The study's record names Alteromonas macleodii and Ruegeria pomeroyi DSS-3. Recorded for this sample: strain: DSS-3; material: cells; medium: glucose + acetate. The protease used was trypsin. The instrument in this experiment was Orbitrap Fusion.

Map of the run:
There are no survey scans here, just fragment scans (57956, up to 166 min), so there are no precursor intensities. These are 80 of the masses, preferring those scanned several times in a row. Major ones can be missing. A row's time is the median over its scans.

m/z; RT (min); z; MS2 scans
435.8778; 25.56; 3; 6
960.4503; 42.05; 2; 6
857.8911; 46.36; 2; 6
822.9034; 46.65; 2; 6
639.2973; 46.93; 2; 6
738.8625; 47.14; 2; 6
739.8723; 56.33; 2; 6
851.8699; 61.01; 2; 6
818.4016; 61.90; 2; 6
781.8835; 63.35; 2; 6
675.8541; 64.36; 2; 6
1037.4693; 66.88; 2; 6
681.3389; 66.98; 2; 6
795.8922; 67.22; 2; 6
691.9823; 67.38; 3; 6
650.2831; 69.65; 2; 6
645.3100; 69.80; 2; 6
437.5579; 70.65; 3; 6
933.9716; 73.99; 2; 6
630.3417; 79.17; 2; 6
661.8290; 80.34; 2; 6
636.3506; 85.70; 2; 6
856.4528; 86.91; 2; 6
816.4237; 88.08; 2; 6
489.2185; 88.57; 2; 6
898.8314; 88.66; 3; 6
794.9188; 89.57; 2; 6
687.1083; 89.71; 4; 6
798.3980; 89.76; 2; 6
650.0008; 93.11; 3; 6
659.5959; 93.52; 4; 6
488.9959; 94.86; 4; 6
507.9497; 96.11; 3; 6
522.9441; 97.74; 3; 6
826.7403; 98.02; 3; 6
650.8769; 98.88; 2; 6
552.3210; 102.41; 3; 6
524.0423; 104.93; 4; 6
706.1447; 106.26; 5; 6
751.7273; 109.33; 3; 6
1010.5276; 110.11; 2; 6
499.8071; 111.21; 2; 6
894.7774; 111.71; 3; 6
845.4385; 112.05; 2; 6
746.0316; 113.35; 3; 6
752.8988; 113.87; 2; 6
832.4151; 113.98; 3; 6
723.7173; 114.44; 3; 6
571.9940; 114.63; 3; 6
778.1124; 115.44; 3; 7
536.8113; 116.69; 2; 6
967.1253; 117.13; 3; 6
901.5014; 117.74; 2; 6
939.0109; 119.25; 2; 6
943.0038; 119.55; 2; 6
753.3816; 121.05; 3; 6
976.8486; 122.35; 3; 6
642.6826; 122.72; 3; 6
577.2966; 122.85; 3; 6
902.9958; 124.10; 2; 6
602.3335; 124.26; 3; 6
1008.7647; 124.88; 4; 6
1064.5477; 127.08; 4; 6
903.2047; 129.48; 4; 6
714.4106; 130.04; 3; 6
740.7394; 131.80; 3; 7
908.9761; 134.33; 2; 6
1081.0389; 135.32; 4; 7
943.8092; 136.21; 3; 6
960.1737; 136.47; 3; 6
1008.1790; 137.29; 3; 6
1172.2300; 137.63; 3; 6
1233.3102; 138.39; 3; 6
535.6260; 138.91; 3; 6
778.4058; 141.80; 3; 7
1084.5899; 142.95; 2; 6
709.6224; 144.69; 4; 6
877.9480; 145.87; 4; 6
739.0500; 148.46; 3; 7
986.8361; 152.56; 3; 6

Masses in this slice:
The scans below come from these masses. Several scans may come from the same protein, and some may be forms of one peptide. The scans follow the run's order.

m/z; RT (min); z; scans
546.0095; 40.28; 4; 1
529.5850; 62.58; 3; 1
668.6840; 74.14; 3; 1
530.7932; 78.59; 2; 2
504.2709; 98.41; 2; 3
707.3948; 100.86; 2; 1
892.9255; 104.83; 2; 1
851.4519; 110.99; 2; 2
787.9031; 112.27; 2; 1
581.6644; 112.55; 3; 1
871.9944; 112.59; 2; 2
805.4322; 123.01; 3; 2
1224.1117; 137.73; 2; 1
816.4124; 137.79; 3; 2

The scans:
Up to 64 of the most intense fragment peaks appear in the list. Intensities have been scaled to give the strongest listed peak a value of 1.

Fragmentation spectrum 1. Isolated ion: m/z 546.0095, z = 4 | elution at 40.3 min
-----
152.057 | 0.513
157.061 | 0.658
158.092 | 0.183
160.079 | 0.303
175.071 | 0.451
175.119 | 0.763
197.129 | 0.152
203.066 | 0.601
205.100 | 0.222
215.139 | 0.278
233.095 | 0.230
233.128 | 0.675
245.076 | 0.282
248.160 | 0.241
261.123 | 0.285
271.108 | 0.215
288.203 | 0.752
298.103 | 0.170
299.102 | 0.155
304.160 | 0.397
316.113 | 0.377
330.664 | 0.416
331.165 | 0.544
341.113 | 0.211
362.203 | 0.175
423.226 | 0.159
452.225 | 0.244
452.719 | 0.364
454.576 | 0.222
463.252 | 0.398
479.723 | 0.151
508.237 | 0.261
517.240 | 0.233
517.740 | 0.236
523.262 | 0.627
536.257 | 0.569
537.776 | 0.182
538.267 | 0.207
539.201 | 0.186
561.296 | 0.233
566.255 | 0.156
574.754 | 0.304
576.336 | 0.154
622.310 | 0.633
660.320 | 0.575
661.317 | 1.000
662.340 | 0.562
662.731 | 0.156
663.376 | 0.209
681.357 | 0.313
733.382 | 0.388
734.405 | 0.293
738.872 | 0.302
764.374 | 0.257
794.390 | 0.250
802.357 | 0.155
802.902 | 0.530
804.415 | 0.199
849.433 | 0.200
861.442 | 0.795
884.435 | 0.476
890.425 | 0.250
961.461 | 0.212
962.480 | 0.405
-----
Assignment: SDNPYQDGRGNKDASITNTK, 99%
Source protein: Branched-chain amino acid ABC transporter, ATP-binding protein (SPO1937, Q5LS33)
Assignments: 175.071 a2, 203.066 b2, 248.160 y2, 299.102 b3-H2O, 362.203 y3, 454.576 y13 3+, 463.252 y4, 537.776 y10-NH3 2+, 576.336 y5, 622.310 y17 3+, 660.320 y18 3+, 681.357 y13 2+, 734.405 y7, 738.872 y14 2+, 794.390 y15-NH3 2+, 802.902 y15 2+, 849.433 y8, 884.435 y16 2+

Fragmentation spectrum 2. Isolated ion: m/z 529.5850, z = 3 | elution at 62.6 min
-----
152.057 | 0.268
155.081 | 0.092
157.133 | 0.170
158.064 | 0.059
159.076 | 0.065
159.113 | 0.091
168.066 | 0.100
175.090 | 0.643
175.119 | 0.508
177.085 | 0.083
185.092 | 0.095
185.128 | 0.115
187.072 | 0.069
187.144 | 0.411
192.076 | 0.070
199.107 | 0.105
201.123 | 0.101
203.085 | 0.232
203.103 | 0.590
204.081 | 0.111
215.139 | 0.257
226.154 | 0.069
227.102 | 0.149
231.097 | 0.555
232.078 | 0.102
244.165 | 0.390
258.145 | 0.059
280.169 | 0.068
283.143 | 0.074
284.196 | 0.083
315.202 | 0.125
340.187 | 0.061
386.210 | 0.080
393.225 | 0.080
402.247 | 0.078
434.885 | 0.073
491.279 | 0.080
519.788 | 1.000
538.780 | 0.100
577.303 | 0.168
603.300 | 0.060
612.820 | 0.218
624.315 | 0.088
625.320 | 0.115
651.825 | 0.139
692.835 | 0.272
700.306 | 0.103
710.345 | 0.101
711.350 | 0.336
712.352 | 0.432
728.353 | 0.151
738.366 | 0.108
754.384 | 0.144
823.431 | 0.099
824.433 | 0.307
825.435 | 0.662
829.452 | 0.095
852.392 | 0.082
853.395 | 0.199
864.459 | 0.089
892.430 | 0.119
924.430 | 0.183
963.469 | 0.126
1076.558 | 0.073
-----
Assignment: MAC[Carbamidomethyl]ADGPLPDRLDR, 99%
Source protein: Alpha/beta hydrolase fold-3 domain-containing protein (SPOA0408, Q5LKH3)
Assignments: 175.090 a2, 175.119 y1, 203.085 b2, 280.169 y4 2+, 386.210 y6 2+, 491.279 y8 2+, 519.788 y9 2+, 577.303 y10 2+, 612.820 y11 2+, 692.835 y12 2+, 728.353 y13 2+, 754.384 y6-NH3

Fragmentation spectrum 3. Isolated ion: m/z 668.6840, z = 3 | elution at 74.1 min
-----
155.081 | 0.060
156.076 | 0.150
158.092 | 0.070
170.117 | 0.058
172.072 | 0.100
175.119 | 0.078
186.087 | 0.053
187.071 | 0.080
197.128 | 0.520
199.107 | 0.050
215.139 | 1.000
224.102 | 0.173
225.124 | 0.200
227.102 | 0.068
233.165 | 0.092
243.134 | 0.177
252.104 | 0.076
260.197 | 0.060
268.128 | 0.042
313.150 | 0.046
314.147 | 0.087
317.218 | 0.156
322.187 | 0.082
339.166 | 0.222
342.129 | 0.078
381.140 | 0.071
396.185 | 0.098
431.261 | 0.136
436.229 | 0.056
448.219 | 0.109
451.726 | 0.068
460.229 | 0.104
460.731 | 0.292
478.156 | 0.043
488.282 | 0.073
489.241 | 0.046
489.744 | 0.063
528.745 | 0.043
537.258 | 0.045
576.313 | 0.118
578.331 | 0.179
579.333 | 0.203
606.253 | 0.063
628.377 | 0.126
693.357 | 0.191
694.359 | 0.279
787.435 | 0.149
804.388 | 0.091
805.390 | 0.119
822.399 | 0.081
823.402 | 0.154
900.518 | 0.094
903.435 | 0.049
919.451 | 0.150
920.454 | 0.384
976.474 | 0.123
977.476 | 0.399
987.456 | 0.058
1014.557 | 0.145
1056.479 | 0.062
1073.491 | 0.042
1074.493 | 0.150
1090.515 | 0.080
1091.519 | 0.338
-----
Assignment: NAFTGTGKELLEDPEVRK, 60%; alternatively something unlisted, 40%
Source protein: Branched-chain amino acid ABC transporter, ATP-binding protein (SPO1937, Q5LS33), if the peptide is right
Assignments: 158.092 a2, 186.087 b2, 628.377 y5, 920.454 b17-H2O 2+

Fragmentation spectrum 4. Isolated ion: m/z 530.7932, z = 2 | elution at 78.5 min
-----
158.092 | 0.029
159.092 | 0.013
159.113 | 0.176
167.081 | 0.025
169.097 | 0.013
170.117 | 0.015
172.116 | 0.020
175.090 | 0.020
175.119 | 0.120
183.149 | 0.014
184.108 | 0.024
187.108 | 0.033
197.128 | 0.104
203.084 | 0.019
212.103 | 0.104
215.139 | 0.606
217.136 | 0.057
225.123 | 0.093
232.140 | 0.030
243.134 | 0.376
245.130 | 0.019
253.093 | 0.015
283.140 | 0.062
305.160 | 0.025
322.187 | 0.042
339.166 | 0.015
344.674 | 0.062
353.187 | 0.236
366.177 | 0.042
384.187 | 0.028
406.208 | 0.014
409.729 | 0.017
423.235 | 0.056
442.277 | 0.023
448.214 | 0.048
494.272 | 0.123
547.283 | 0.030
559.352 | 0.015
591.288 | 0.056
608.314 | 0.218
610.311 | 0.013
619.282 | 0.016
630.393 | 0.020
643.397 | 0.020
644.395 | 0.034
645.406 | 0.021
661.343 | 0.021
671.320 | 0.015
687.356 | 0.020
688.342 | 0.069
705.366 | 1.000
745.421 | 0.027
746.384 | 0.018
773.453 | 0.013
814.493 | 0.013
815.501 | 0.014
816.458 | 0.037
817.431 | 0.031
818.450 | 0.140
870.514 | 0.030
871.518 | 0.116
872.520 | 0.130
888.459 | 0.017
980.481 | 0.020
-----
Assignment: ELLPNATFR, 90%
Source protein: Translation initiation factor IF-1 (infA, Q5LLF0)
Assignments: 158.092 y1-NH3, 175.119 y1, 184.108 internal PN-CO, 212.103 internal PN, 215.139 a2, 225.123 b2-H2O, 243.134 b2, 283.140 internal PNA, 305.160 y2-NH3, 322.187 y2, 344.674 y6-NH3 2+, 353.187 y6 2+, 384.187 internal PNAT, 406.208 y3-NH3, 409.729 y7 2+, 423.235 y3, 494.272 y4, 591.288 y5-NH3, 608.314 y5, 687.356 y6-H2O, 688.342 y6-NH3, 705.366 y6, 818.450 y7

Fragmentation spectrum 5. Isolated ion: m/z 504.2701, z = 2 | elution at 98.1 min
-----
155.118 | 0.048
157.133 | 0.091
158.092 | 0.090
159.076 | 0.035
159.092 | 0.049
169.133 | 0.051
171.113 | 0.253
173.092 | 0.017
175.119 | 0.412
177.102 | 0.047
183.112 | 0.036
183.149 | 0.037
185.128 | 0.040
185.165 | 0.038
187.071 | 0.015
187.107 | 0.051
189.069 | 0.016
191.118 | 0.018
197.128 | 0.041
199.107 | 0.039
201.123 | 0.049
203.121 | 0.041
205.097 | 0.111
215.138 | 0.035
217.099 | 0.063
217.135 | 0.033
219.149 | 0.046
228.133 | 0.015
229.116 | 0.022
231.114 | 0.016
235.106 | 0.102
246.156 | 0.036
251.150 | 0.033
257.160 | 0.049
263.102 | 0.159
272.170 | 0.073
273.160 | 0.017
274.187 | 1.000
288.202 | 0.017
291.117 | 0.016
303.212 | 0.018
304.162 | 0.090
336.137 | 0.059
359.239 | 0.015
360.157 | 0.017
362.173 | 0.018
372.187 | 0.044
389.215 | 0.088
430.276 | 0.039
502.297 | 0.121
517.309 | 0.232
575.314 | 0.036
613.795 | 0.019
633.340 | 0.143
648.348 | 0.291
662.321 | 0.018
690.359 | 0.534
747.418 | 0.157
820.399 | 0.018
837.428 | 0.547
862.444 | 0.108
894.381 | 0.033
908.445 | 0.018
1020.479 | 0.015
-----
Assignment: AVFGMLDVR, 99%
Source protein: Branched-chain amino acid ABC transporter, ATP-binding protein (SPO1937, Q5LS33)
Assignments: 158.092 y1-NH3, 171.113 b2, 175.119 y1, 177.102 internal FG-CO, 189.069 internal GM, 205.097 internal FG, 257.160 y2-NH3, 274.187 y2, 336.137 internal FGM, 360.157 internal MLD, 372.187 y3-NH3, 389.215 y3, 502.297 y4, 633.340 y5, 690.359 y6, 820.399 y7-NH3, 837.428 y7
Likely also present: FDVMSALAR (2+, m/z 505.26): 246.156 y2, 263.102 b2, 359.239 y3, 362.173 b3, 430.276 y4, 517.309 y5, 648.348 y6, 747.418 y7, 862.444 y8

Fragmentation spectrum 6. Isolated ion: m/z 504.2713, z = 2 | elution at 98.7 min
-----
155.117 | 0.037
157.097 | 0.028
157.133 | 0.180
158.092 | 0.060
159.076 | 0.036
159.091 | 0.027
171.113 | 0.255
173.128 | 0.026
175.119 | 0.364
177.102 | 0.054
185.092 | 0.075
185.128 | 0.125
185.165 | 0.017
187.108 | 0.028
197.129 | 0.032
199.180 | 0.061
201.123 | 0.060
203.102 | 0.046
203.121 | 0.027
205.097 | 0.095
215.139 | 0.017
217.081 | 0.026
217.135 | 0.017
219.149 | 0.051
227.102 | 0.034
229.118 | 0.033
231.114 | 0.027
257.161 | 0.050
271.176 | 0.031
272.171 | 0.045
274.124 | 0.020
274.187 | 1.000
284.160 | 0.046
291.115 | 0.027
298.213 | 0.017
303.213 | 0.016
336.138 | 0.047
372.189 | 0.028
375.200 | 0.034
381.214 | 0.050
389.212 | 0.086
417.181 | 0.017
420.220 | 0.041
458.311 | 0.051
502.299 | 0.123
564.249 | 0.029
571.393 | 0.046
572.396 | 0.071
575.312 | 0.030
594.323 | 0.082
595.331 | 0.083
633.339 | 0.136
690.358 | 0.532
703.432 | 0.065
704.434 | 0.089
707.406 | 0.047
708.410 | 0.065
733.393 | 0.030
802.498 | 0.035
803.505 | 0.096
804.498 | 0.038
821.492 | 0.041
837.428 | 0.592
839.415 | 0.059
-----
Same precursor as scan 5. Shared peaks include that scan's b2, y1, y2, y3, y4, y5, y6 and y7.
Assignment: AVFGMLDVR, 99%
Source protein: Branched-chain amino acid ABC transporter, ATP-binding protein (SPO1937, Q5LS33)
Assignments: 158.092 y1-NH3, 171.113 b2, 175.119 y1, 177.102 internal FG-CO, 201.123 internal LD-CO, 205.097 internal FG, 229.118 internal LD, 257.161 y2-NH3, 274.187 y2, 336.138 internal FGM, 372.189 y3-NH3, 375.200 b4, 389.212 y3, 417.181 internal GMLD, 502.299 y4, 633.339 y5, 690.358 y6, 837.428 y7

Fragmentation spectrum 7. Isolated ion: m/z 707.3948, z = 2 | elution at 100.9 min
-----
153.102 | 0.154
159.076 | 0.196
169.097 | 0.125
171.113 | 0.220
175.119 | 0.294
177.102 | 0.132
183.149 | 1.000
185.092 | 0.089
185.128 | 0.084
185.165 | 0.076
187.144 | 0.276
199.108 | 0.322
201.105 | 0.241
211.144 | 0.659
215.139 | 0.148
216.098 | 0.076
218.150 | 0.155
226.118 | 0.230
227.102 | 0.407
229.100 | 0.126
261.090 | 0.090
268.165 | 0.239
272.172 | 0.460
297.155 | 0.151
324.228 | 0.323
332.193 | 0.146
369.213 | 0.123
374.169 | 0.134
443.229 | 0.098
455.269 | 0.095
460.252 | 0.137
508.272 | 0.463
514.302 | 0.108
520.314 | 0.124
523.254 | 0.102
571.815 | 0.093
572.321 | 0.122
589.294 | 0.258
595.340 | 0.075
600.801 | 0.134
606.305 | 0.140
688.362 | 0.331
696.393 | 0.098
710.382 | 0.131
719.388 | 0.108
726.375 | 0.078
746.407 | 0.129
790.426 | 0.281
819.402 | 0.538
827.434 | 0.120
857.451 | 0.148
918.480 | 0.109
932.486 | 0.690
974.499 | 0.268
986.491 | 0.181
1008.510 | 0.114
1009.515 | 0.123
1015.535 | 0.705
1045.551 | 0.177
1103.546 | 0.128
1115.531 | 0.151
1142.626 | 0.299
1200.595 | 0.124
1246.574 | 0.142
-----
Assignment: TGLPILMVEQNAK, 99%
Source protein: Branched-chain amino acid ABC transporter, ATP-binding protein (SPO1937, Q5LS33)
Assignments: 159.076 b2, 218.150 y2, 268.165 internal GLP, 324.228 internal LPI, 332.193 y3, 369.213 b4, 443.229 y4-NH3, 455.269 internal PILM, 460.252 y4, 571.815 y10 2+, 572.321 y10 2+ M+1, 589.294 y5, 688.362 y6, 819.402 y7, 932.486 y8, 1142.626 y10
Likely also present: LTPEFMTYTLAK (2+, m/z 707.87): 215.139 b2, 595.340 y5, 696.393 y6, 827.434 y7, 974.499 y8, 1103.546 y9, 1200.595 y10

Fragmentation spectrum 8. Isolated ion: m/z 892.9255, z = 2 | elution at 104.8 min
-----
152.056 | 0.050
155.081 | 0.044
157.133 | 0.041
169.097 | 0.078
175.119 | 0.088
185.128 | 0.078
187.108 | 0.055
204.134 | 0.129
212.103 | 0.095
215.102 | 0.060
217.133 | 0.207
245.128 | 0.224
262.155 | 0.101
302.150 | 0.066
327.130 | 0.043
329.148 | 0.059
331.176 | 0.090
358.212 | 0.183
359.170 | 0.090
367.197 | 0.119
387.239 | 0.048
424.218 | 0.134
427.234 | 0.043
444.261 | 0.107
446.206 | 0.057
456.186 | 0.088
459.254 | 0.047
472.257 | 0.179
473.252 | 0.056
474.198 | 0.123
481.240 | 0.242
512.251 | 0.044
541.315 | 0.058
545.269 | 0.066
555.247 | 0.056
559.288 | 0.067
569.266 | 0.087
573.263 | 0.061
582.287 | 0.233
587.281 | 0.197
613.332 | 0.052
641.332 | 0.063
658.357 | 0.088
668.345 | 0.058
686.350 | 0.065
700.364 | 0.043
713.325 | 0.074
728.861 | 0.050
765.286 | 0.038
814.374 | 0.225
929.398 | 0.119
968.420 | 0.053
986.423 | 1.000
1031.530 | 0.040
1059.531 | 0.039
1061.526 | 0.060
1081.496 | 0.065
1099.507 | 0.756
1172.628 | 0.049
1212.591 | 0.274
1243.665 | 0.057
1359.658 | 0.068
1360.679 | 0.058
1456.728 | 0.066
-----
Assignment: VDGGPFLIGDTMTGGYGK, 99%
Source protein: Branched-chain amino acid ABC transporter, ATP-binding protein (SPO1937, Q5LS33)
Assignments: 155.081 internal GP, 187.108 a2, 204.134 y2, 212.103 internal GGP, 215.102 b2, 217.133 internal PF-CO, 245.128 internal PF, 302.150 internal GPF, 327.130 internal DGGP, 329.148 b4, 358.212 internal PFL, 359.170 internal GGPF, 367.197 y3, 424.218 y4, 481.240 y5, 545.269 a6, 573.263 b6, 582.287 y6, 658.357 a7, 668.345 b7-H2O, 686.350 b7, 713.325 y7, 728.861 y14 2+, 814.374 y8, 929.398 y9, 968.420 y10-H2O, 986.423 y10, 1081.496 y11-H2O, 1099.507 y11, 1212.591 y12, 1359.658 y13

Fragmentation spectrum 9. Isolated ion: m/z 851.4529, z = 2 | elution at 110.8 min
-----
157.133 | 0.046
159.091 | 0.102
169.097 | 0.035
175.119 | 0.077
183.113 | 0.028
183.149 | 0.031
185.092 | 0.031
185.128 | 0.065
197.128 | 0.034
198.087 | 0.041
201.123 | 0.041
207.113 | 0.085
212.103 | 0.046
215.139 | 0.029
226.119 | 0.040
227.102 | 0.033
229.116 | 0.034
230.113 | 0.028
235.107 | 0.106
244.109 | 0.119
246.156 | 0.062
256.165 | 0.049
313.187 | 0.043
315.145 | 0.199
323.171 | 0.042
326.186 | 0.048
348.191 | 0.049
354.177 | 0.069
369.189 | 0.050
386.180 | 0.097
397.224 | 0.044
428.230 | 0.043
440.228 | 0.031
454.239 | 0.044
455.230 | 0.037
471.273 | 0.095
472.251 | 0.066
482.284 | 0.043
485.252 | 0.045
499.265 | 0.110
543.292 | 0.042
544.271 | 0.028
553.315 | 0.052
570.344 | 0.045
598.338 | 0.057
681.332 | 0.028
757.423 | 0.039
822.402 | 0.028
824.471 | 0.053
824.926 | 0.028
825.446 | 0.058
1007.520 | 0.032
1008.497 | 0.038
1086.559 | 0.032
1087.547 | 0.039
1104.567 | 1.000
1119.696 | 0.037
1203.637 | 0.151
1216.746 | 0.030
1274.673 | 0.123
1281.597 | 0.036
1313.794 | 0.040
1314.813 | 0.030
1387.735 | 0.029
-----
Assignment: GWALAVPSYTLAPEAR, 99%
Source protein: Alpha/beta hydrolase fold-3 domain-containing protein (SPOA0408, Q5LKH3)
Assignments: 157.133 internal AL-CO, 159.091 immonium W, 169.097 internal AP, 175.119 y1, 185.092 internal PS, 185.128 internal AL, 197.128 internal VP, 215.139 internal TL, 227.102 internal PE, 244.109 b2, 246.156 y2, 256.165 internal ALA, 315.145 b3, 428.230 b4, 454.239 y4-H2O, 455.230 y4-NH3, 471.273 a5, 472.251 y4, 499.265 b5, 543.292 y5, 544.271 y10-NH3 2+, 598.338 b6, 757.423 y7, 1007.520 y9, 1086.559 y10-H2O, 1087.547 y10-NH3, 1104.567 y10, 1203.637 y11, 1274.673 y12

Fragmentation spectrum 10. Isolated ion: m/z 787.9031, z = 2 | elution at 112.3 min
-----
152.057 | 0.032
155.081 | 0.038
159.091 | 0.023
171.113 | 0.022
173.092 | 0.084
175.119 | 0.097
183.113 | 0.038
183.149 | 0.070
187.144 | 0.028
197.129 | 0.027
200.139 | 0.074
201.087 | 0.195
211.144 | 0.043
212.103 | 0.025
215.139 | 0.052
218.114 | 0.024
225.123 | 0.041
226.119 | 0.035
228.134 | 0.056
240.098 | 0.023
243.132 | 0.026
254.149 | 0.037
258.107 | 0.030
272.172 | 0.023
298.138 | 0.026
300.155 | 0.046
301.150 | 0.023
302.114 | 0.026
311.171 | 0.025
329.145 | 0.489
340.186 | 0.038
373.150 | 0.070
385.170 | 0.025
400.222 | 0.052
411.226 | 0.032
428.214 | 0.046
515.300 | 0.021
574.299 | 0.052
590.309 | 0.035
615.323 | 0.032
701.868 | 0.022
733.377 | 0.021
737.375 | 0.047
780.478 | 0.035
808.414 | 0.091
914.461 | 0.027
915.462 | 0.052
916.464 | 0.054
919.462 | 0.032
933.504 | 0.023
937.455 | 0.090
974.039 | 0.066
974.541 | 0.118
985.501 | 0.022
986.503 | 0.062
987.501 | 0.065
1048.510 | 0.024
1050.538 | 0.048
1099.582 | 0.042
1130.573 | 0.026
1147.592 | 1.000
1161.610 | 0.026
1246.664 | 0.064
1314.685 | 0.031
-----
Assignment: AEQVPLEAFC[Carbamidomethyl]ALAR, 99%
Source protein: Ribosomal RNA small subunit methyltransferase A (rsmA, Q5LQN0)
Assignments: 173.092 a2, 175.119 y1, 183.149 internal PL-CO, 197.129 internal VP, 200.139 internal QV-CO, 201.087 b2, 211.144 internal PL, 215.139 internal LE-CO, 225.123 internal LE-H2O, 228.134 internal QV, 240.098 internal EQ-H2O, 243.132 internal LE, 258.107 internal EQ, 301.150 a3, 329.145 b3, 340.186 internal PLE, 400.222 a4, 411.226 internal PLEA, 428.214 b4, 574.299 y10 2+, 590.309 y5, 615.323 y11-NH3 2+, 737.375 y6, 808.414 y7, 937.455 y8, 985.501 b9, 1050.538 y9, 1130.573 y10-NH3, 1147.592 y10, 1246.664 y11

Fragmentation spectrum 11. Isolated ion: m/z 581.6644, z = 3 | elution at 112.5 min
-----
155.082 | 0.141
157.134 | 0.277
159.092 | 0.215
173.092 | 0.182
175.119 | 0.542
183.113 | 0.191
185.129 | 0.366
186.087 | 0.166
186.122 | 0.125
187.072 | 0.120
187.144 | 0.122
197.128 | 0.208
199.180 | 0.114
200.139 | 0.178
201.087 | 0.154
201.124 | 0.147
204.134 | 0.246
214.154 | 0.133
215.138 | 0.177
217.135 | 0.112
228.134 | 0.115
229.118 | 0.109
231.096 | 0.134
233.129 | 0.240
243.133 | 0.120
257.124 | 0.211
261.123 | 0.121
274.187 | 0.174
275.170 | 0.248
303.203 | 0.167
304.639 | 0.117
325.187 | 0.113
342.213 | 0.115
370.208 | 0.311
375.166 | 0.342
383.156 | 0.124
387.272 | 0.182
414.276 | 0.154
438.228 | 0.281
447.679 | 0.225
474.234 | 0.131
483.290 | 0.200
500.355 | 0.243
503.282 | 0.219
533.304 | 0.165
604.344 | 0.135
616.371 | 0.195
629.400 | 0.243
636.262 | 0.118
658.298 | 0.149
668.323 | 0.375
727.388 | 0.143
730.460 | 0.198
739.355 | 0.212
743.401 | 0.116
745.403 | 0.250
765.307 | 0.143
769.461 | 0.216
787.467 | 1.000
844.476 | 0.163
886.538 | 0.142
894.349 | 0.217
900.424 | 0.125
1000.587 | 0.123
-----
Assignment: IAANLPYNVGTELLVR, 99%
Source protein: Ribosomal RNA small subunit methyltransferase A (rsmA, Q5LQN0)
Assignments: 157.134 a2, 175.119 y1, 185.129 b2, 257.124 internal AAN, 274.187 y2, 325.187 internal NLP, 342.213 a4, 370.208 b4, 375.166 internal PYN, 387.272 y3, 474.234 internal PYNV, 483.290 b5, 500.355 y4, 629.400 y5, 743.401 b7, 769.461 y7-H2O, 787.467 y7, 886.538 y8, 1000.587 y9

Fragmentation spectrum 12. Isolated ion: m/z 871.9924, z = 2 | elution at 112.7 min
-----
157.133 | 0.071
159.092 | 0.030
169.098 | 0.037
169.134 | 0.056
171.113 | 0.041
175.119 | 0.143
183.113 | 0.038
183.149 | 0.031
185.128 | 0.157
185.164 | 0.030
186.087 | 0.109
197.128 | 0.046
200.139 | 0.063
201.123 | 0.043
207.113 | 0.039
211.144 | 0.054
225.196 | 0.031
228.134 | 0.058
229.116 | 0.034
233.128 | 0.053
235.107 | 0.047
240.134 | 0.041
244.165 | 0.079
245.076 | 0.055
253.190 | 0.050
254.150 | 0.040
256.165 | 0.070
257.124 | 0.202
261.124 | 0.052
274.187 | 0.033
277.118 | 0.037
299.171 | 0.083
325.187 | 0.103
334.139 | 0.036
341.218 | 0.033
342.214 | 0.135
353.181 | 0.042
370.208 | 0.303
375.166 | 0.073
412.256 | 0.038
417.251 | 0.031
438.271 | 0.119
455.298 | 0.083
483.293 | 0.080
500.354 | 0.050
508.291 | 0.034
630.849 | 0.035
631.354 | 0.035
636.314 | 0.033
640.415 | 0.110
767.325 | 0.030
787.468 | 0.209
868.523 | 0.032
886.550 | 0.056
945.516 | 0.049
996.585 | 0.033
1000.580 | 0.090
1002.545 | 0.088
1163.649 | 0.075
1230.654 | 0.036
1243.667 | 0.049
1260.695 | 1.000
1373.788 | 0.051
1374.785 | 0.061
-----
The same neutral mass as scan 11, at another charge and at about the same time. Recurring here: scan 11's b2, b4, b5, y1, y2, y4, y7 and y9.
Assignment: IAANLPYNVGTELLVR, 99%
Source protein: Ribosomal RNA small subunit methyltransferase A (rsmA, Q5LQN0)
Assignments: 157.133 a2, 175.119 y1, 183.149 internal LP-CO, 185.128 b2, 186.087 internal AN, 200.139 internal NL-CO, 211.144 internal LP, 228.134 internal NL, 233.128 internal PY-CO, 256.165 b3, 257.124 internal AAN, 261.124 internal PY, 274.187 y2, 299.171 internal ANL, 325.187 internal NLP, 342.214 a4, 353.181 b4-NH3, 370.208 b4, 375.166 internal PYN, 455.298 a5, 483.293 b5, 500.354 y4, 630.849 y11 2+, 631.354 y11 2+ M+1, 787.468 y7, 868.523 y8-H2O, 1000.580 y9, 1163.649 y10, 1243.667 y11-NH3, 1260.695 y11, 1373.788 y12, 1374.785 y12 M+1
Likely also present: AVDDLDLGPLVGTAMTR (2+, m/z 872.45): 171.113 b2, 636.314 y6, 945.516 y9, 1002.545 y10, 1230.654 y12

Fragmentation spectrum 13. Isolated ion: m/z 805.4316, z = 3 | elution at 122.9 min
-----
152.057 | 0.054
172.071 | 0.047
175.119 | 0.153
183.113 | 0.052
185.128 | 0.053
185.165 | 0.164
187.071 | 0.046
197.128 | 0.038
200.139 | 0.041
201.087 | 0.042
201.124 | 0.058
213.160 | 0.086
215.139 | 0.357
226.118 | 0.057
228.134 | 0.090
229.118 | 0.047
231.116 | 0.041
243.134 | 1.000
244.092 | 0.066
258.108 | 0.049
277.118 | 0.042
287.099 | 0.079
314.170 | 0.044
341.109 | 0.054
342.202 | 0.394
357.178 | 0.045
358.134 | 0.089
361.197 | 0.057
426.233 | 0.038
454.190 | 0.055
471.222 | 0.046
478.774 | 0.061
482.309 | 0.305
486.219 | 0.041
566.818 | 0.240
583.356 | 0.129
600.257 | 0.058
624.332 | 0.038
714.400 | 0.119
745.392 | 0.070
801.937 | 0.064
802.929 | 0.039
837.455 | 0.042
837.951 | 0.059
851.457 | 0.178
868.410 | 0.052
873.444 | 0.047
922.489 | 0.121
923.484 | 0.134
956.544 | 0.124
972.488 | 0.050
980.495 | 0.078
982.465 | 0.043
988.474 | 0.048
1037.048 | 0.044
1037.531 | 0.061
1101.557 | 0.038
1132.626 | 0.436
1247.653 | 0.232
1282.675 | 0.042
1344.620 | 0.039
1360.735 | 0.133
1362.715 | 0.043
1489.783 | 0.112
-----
Assignment: LEVINGDALEIDPLAHMTPPIR, 99%
Source protein: Ribosomal RNA small subunit methyltransferase A (rsmA, Q5LQN0)
Assignments: 172.071 internal NG, 175.119 y1, 185.128 internal AL, 185.165 internal VI-CO, 187.071 internal DA, 200.139 internal IN-CO, 201.124 internal EV-CO, 213.160 internal VI, 215.139 a2, 228.134 internal IN, 229.118 internal EV, 243.134 b2, 244.092 internal GDA, 287.099 internal NGD, 314.170 internal ALE, 342.202 b3, 357.178 internal GDAL, 358.134 internal NGDA, 426.233 y7 2+, 482.309 y4, 566.818 y10 2+, 583.356 y5, 624.332 y11 2+, 714.400 y6, 745.392 y13 2+, 801.937 y14 2+, 837.455 y15 2+, 837.951 y15 2+ M+1, 851.457 y7, 922.489 y8, 923.484 y17 2+, 980.495 y18 2+, 1037.048 y19 2+, 1132.626 y10, 1247.653 y11, 1360.735 y12, 1489.783 y13

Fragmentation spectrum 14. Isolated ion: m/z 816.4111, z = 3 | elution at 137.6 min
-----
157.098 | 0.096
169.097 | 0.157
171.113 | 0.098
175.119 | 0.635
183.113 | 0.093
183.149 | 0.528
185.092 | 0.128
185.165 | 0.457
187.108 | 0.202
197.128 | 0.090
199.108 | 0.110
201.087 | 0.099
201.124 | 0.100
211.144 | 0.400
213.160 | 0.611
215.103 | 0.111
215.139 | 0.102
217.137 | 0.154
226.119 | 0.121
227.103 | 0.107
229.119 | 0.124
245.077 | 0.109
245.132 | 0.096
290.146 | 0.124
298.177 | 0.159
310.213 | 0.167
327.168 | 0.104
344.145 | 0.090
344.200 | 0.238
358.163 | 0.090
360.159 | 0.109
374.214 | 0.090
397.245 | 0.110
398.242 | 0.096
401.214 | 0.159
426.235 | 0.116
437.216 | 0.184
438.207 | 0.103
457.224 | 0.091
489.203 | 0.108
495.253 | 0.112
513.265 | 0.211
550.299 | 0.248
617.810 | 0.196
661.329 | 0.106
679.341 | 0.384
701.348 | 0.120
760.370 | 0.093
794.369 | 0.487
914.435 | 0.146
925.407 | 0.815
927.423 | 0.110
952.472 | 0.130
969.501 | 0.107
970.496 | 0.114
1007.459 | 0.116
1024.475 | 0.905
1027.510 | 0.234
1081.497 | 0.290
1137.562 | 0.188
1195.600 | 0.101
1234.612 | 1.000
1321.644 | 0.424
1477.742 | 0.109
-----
Assignment: VLMLDEPTAGVSPIVMDELFDR, 99%
Source protein: Branched-chain amino acid ABC transporter, ATP-binding protein (SPO1937, Q5LS33)
Assignments: 157.098 internal GV, 169.097 internal VS-H2O, 171.113 internal PT-CO, 175.119 y1, 183.149 internal PI-CO, 185.092 internal SP, 185.165 a2, 187.108 internal VS, 199.108 internal PT, 201.124 internal LD-CO, 211.144 internal PI, 213.160 b2, 217.137 internal LM-CO, 227.103 internal EP, 229.119 internal LD, 245.077 internal DE, 245.132 internal LM, 290.146 y2, 298.177 internal SPI, 310.213 internal PIV, 327.168 internal PTAG, 344.200 b3, 358.163 internal LDE, 360.159 internal MLD, 397.245 internal VSPI, 426.235 internal PTAGV, 437.216 y3, 489.203 internal MLDE, 513.265 internal PTAGVS, 550.299 y4, 617.810 y10 2+, 661.329 y11 2+, 679.341 y5, 701.348 b6, 794.369 y6, 925.407 y7, 952.472 b9-H2O, 970.496 b9, 1007.459 y8-NH3, 1024.475 y8, 1027.510 b10, 1137.562 y9, 1195.600 b12-H2O, 1234.612 y10, 1321.644 y11, 1477.742 y13

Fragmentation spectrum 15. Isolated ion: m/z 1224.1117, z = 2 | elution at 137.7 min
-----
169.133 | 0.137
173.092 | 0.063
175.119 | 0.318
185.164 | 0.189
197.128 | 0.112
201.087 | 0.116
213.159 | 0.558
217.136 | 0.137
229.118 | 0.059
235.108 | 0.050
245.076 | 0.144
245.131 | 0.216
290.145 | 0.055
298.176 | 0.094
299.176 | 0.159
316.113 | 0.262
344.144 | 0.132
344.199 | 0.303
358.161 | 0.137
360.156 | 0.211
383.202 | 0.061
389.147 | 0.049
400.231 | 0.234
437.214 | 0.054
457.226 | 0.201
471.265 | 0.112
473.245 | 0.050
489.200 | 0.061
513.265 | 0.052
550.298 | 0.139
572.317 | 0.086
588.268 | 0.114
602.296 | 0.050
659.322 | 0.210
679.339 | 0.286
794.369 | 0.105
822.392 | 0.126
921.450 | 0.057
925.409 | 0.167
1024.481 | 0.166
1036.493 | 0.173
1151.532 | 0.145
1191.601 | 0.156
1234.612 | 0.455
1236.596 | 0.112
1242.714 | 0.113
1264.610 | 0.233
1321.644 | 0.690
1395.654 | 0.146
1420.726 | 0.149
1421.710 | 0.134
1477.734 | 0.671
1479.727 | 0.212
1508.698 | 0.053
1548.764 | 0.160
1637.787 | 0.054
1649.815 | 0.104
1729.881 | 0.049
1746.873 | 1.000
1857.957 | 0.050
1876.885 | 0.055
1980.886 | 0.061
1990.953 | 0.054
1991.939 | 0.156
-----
Same neutral mass as scan 14, at another charge and at about the same time. The peaks in common include scan 14's y4, y5, y6, y7, y8, y10, y11 and y13.
Assignment: VLMLDEPTAGVSPIVMDELFDR, 99%
Source protein: Branched-chain amino acid ABC transporter, ATP-binding protein (SPO1937, Q5LS33)
Assignments: 173.092 internal TA, 175.119 y1, 185.164 a2, 213.159 b2, 217.136 internal LM-CO, 229.118 internal LD, 245.076 internal DE, 245.131 internal LM, 290.145 y2, 298.176 internal SPI, 344.199 b3, 358.161 internal LDE, 360.156 internal MLD, 437.214 y3, 473.245 internal LMLD, 489.200 internal MLDE, 513.265 internal PTAGVS, 550.298 y4, 572.317 b5, 679.339 y5, 794.369 y6, 925.409 y7, 1024.481 y8, 1234.612 y10, 1321.644 y11, 1420.726 y12, 1477.734 y13, 1548.764 y14, 1649.815 y15, 1746.873 y16, 1990.953 y18

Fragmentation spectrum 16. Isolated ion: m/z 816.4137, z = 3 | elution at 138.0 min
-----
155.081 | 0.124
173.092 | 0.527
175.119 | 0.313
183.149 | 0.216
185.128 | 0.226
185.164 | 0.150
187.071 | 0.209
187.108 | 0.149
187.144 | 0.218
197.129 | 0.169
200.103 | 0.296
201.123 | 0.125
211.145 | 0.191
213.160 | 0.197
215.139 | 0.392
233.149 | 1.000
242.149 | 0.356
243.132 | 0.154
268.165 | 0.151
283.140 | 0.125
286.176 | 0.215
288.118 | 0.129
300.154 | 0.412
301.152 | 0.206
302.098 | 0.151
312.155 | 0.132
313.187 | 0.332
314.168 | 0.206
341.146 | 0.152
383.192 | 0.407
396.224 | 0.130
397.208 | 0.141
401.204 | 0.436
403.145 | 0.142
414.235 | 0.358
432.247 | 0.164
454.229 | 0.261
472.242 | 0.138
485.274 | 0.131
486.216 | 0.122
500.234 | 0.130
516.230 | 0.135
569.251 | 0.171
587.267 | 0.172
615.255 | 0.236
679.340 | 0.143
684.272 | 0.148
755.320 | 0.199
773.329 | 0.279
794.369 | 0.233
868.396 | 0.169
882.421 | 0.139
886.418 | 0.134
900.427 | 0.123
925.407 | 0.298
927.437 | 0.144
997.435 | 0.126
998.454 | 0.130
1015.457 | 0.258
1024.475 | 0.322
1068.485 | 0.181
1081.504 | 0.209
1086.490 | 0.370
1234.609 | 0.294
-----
Same precursor as scan 14 and at about the same time. Recurring here: scan 14's b2, y1, y5, y6, y7, y8 and y10.
Assignment: VLMLDEPTAGVSPIVMDELFDR, 90%
Source protein: Branched-chain amino acid ABC transporter, ATP-binding protein (SPO1937, Q5LS33)
Assignments: 175.119 y1, 185.164 a2, 213.160 b2, 679.340 y5, 794.369 y6, 925.407 y7, 1024.475 y8, 1234.609 y10
Likely also present: ADLTADDALEALQATL (2+, m/z 815.91): 187.071 b2, 233.149 y2, 300.154 b3, 401.204 b4, 432.247 y4, 472.242 b5, 587.267 b6, 773.329 b8, 886.418 b9, 1015.457 b10, 1086.490 b11

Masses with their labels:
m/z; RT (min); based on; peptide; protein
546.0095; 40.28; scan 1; SDNPYQDGRGNKDASITNTK; Branched-chain amino acid ABC transporter, ATP-binding protein (Q5LS33)
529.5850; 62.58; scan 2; MAC[Carbamidomethyl]ADGPLPDRLDR; Alpha/beta hydrolase fold-3 domain-containing protein (Q5LKH3)
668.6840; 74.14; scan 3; NAFTGTGKELLEDPEVRK (uncertain); Branched-chain amino acid ABC transporter, ATP-binding protein (Q5LS33), if the peptide is right
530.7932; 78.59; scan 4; ELLPNATFR; infA
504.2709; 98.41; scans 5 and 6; AVFGMLDVR; Branched-chain amino acid ABC transporter, ATP-binding protein (Q5LS33)
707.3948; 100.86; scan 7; TGLPILMVEQNAK; Branched-chain amino acid ABC transporter, ATP-binding protein (Q5LS33)
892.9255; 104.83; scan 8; VDGGPFLIGDTMTGGYGK; Branched-chain amino acid ABC transporter, ATP-binding protein (Q5LS33)
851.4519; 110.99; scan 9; GWALAVPSYTLAPEAR; Alpha/beta hydrolase fold-3 domain-containing protein (Q5LKH3)
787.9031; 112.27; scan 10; AEQVPLEAFC[Carbamidomethyl]ALAR; rsmA
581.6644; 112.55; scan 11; IAANLPYNVGTELLVR; rsmA
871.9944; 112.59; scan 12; IAANLPYNVGTELLVR; rsmA
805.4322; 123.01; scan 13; LEVINGDALEIDPLAHMTPPIR; rsmA
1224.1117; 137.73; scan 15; VLMLDEPTAGVSPIVMDELFDR; Branched-chain amino acid ABC transporter, ATP-binding protein (Q5LS33)
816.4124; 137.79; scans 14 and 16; VLMLDEPTAGVSPIVMDELFDR; Branched-chain amino acid ABC transporter, ATP-binding protein (Q5LS33)

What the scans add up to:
- Scans 1, 5, 6, 7, 8, 14, 15 and 16: 5 peptides of Branched-chain amino acid ABC transporter, ATP-binding protein (SPO1937, Q5LS33). These scans cover residues 2-21, 39-56, 90-98, 197-218 and 225-237 of its 276 residues. Scan 3 may belong here too.
- Scans 2 and 9: 2 peptides of Alpha/beta hydrolase fold-3 domain-containing protein (SPOA0408, Q5LKH3). These scans cover residues 91-106 and 144-157 of its 258 residues.
- Scans 10, 11, 12 and 13: 3 peptides of Ribosomal RNA small subunit methyltransferase A (rsmA, Q5LQN0). These scans cover residues 97-134 and 262-275 of its 279 residues.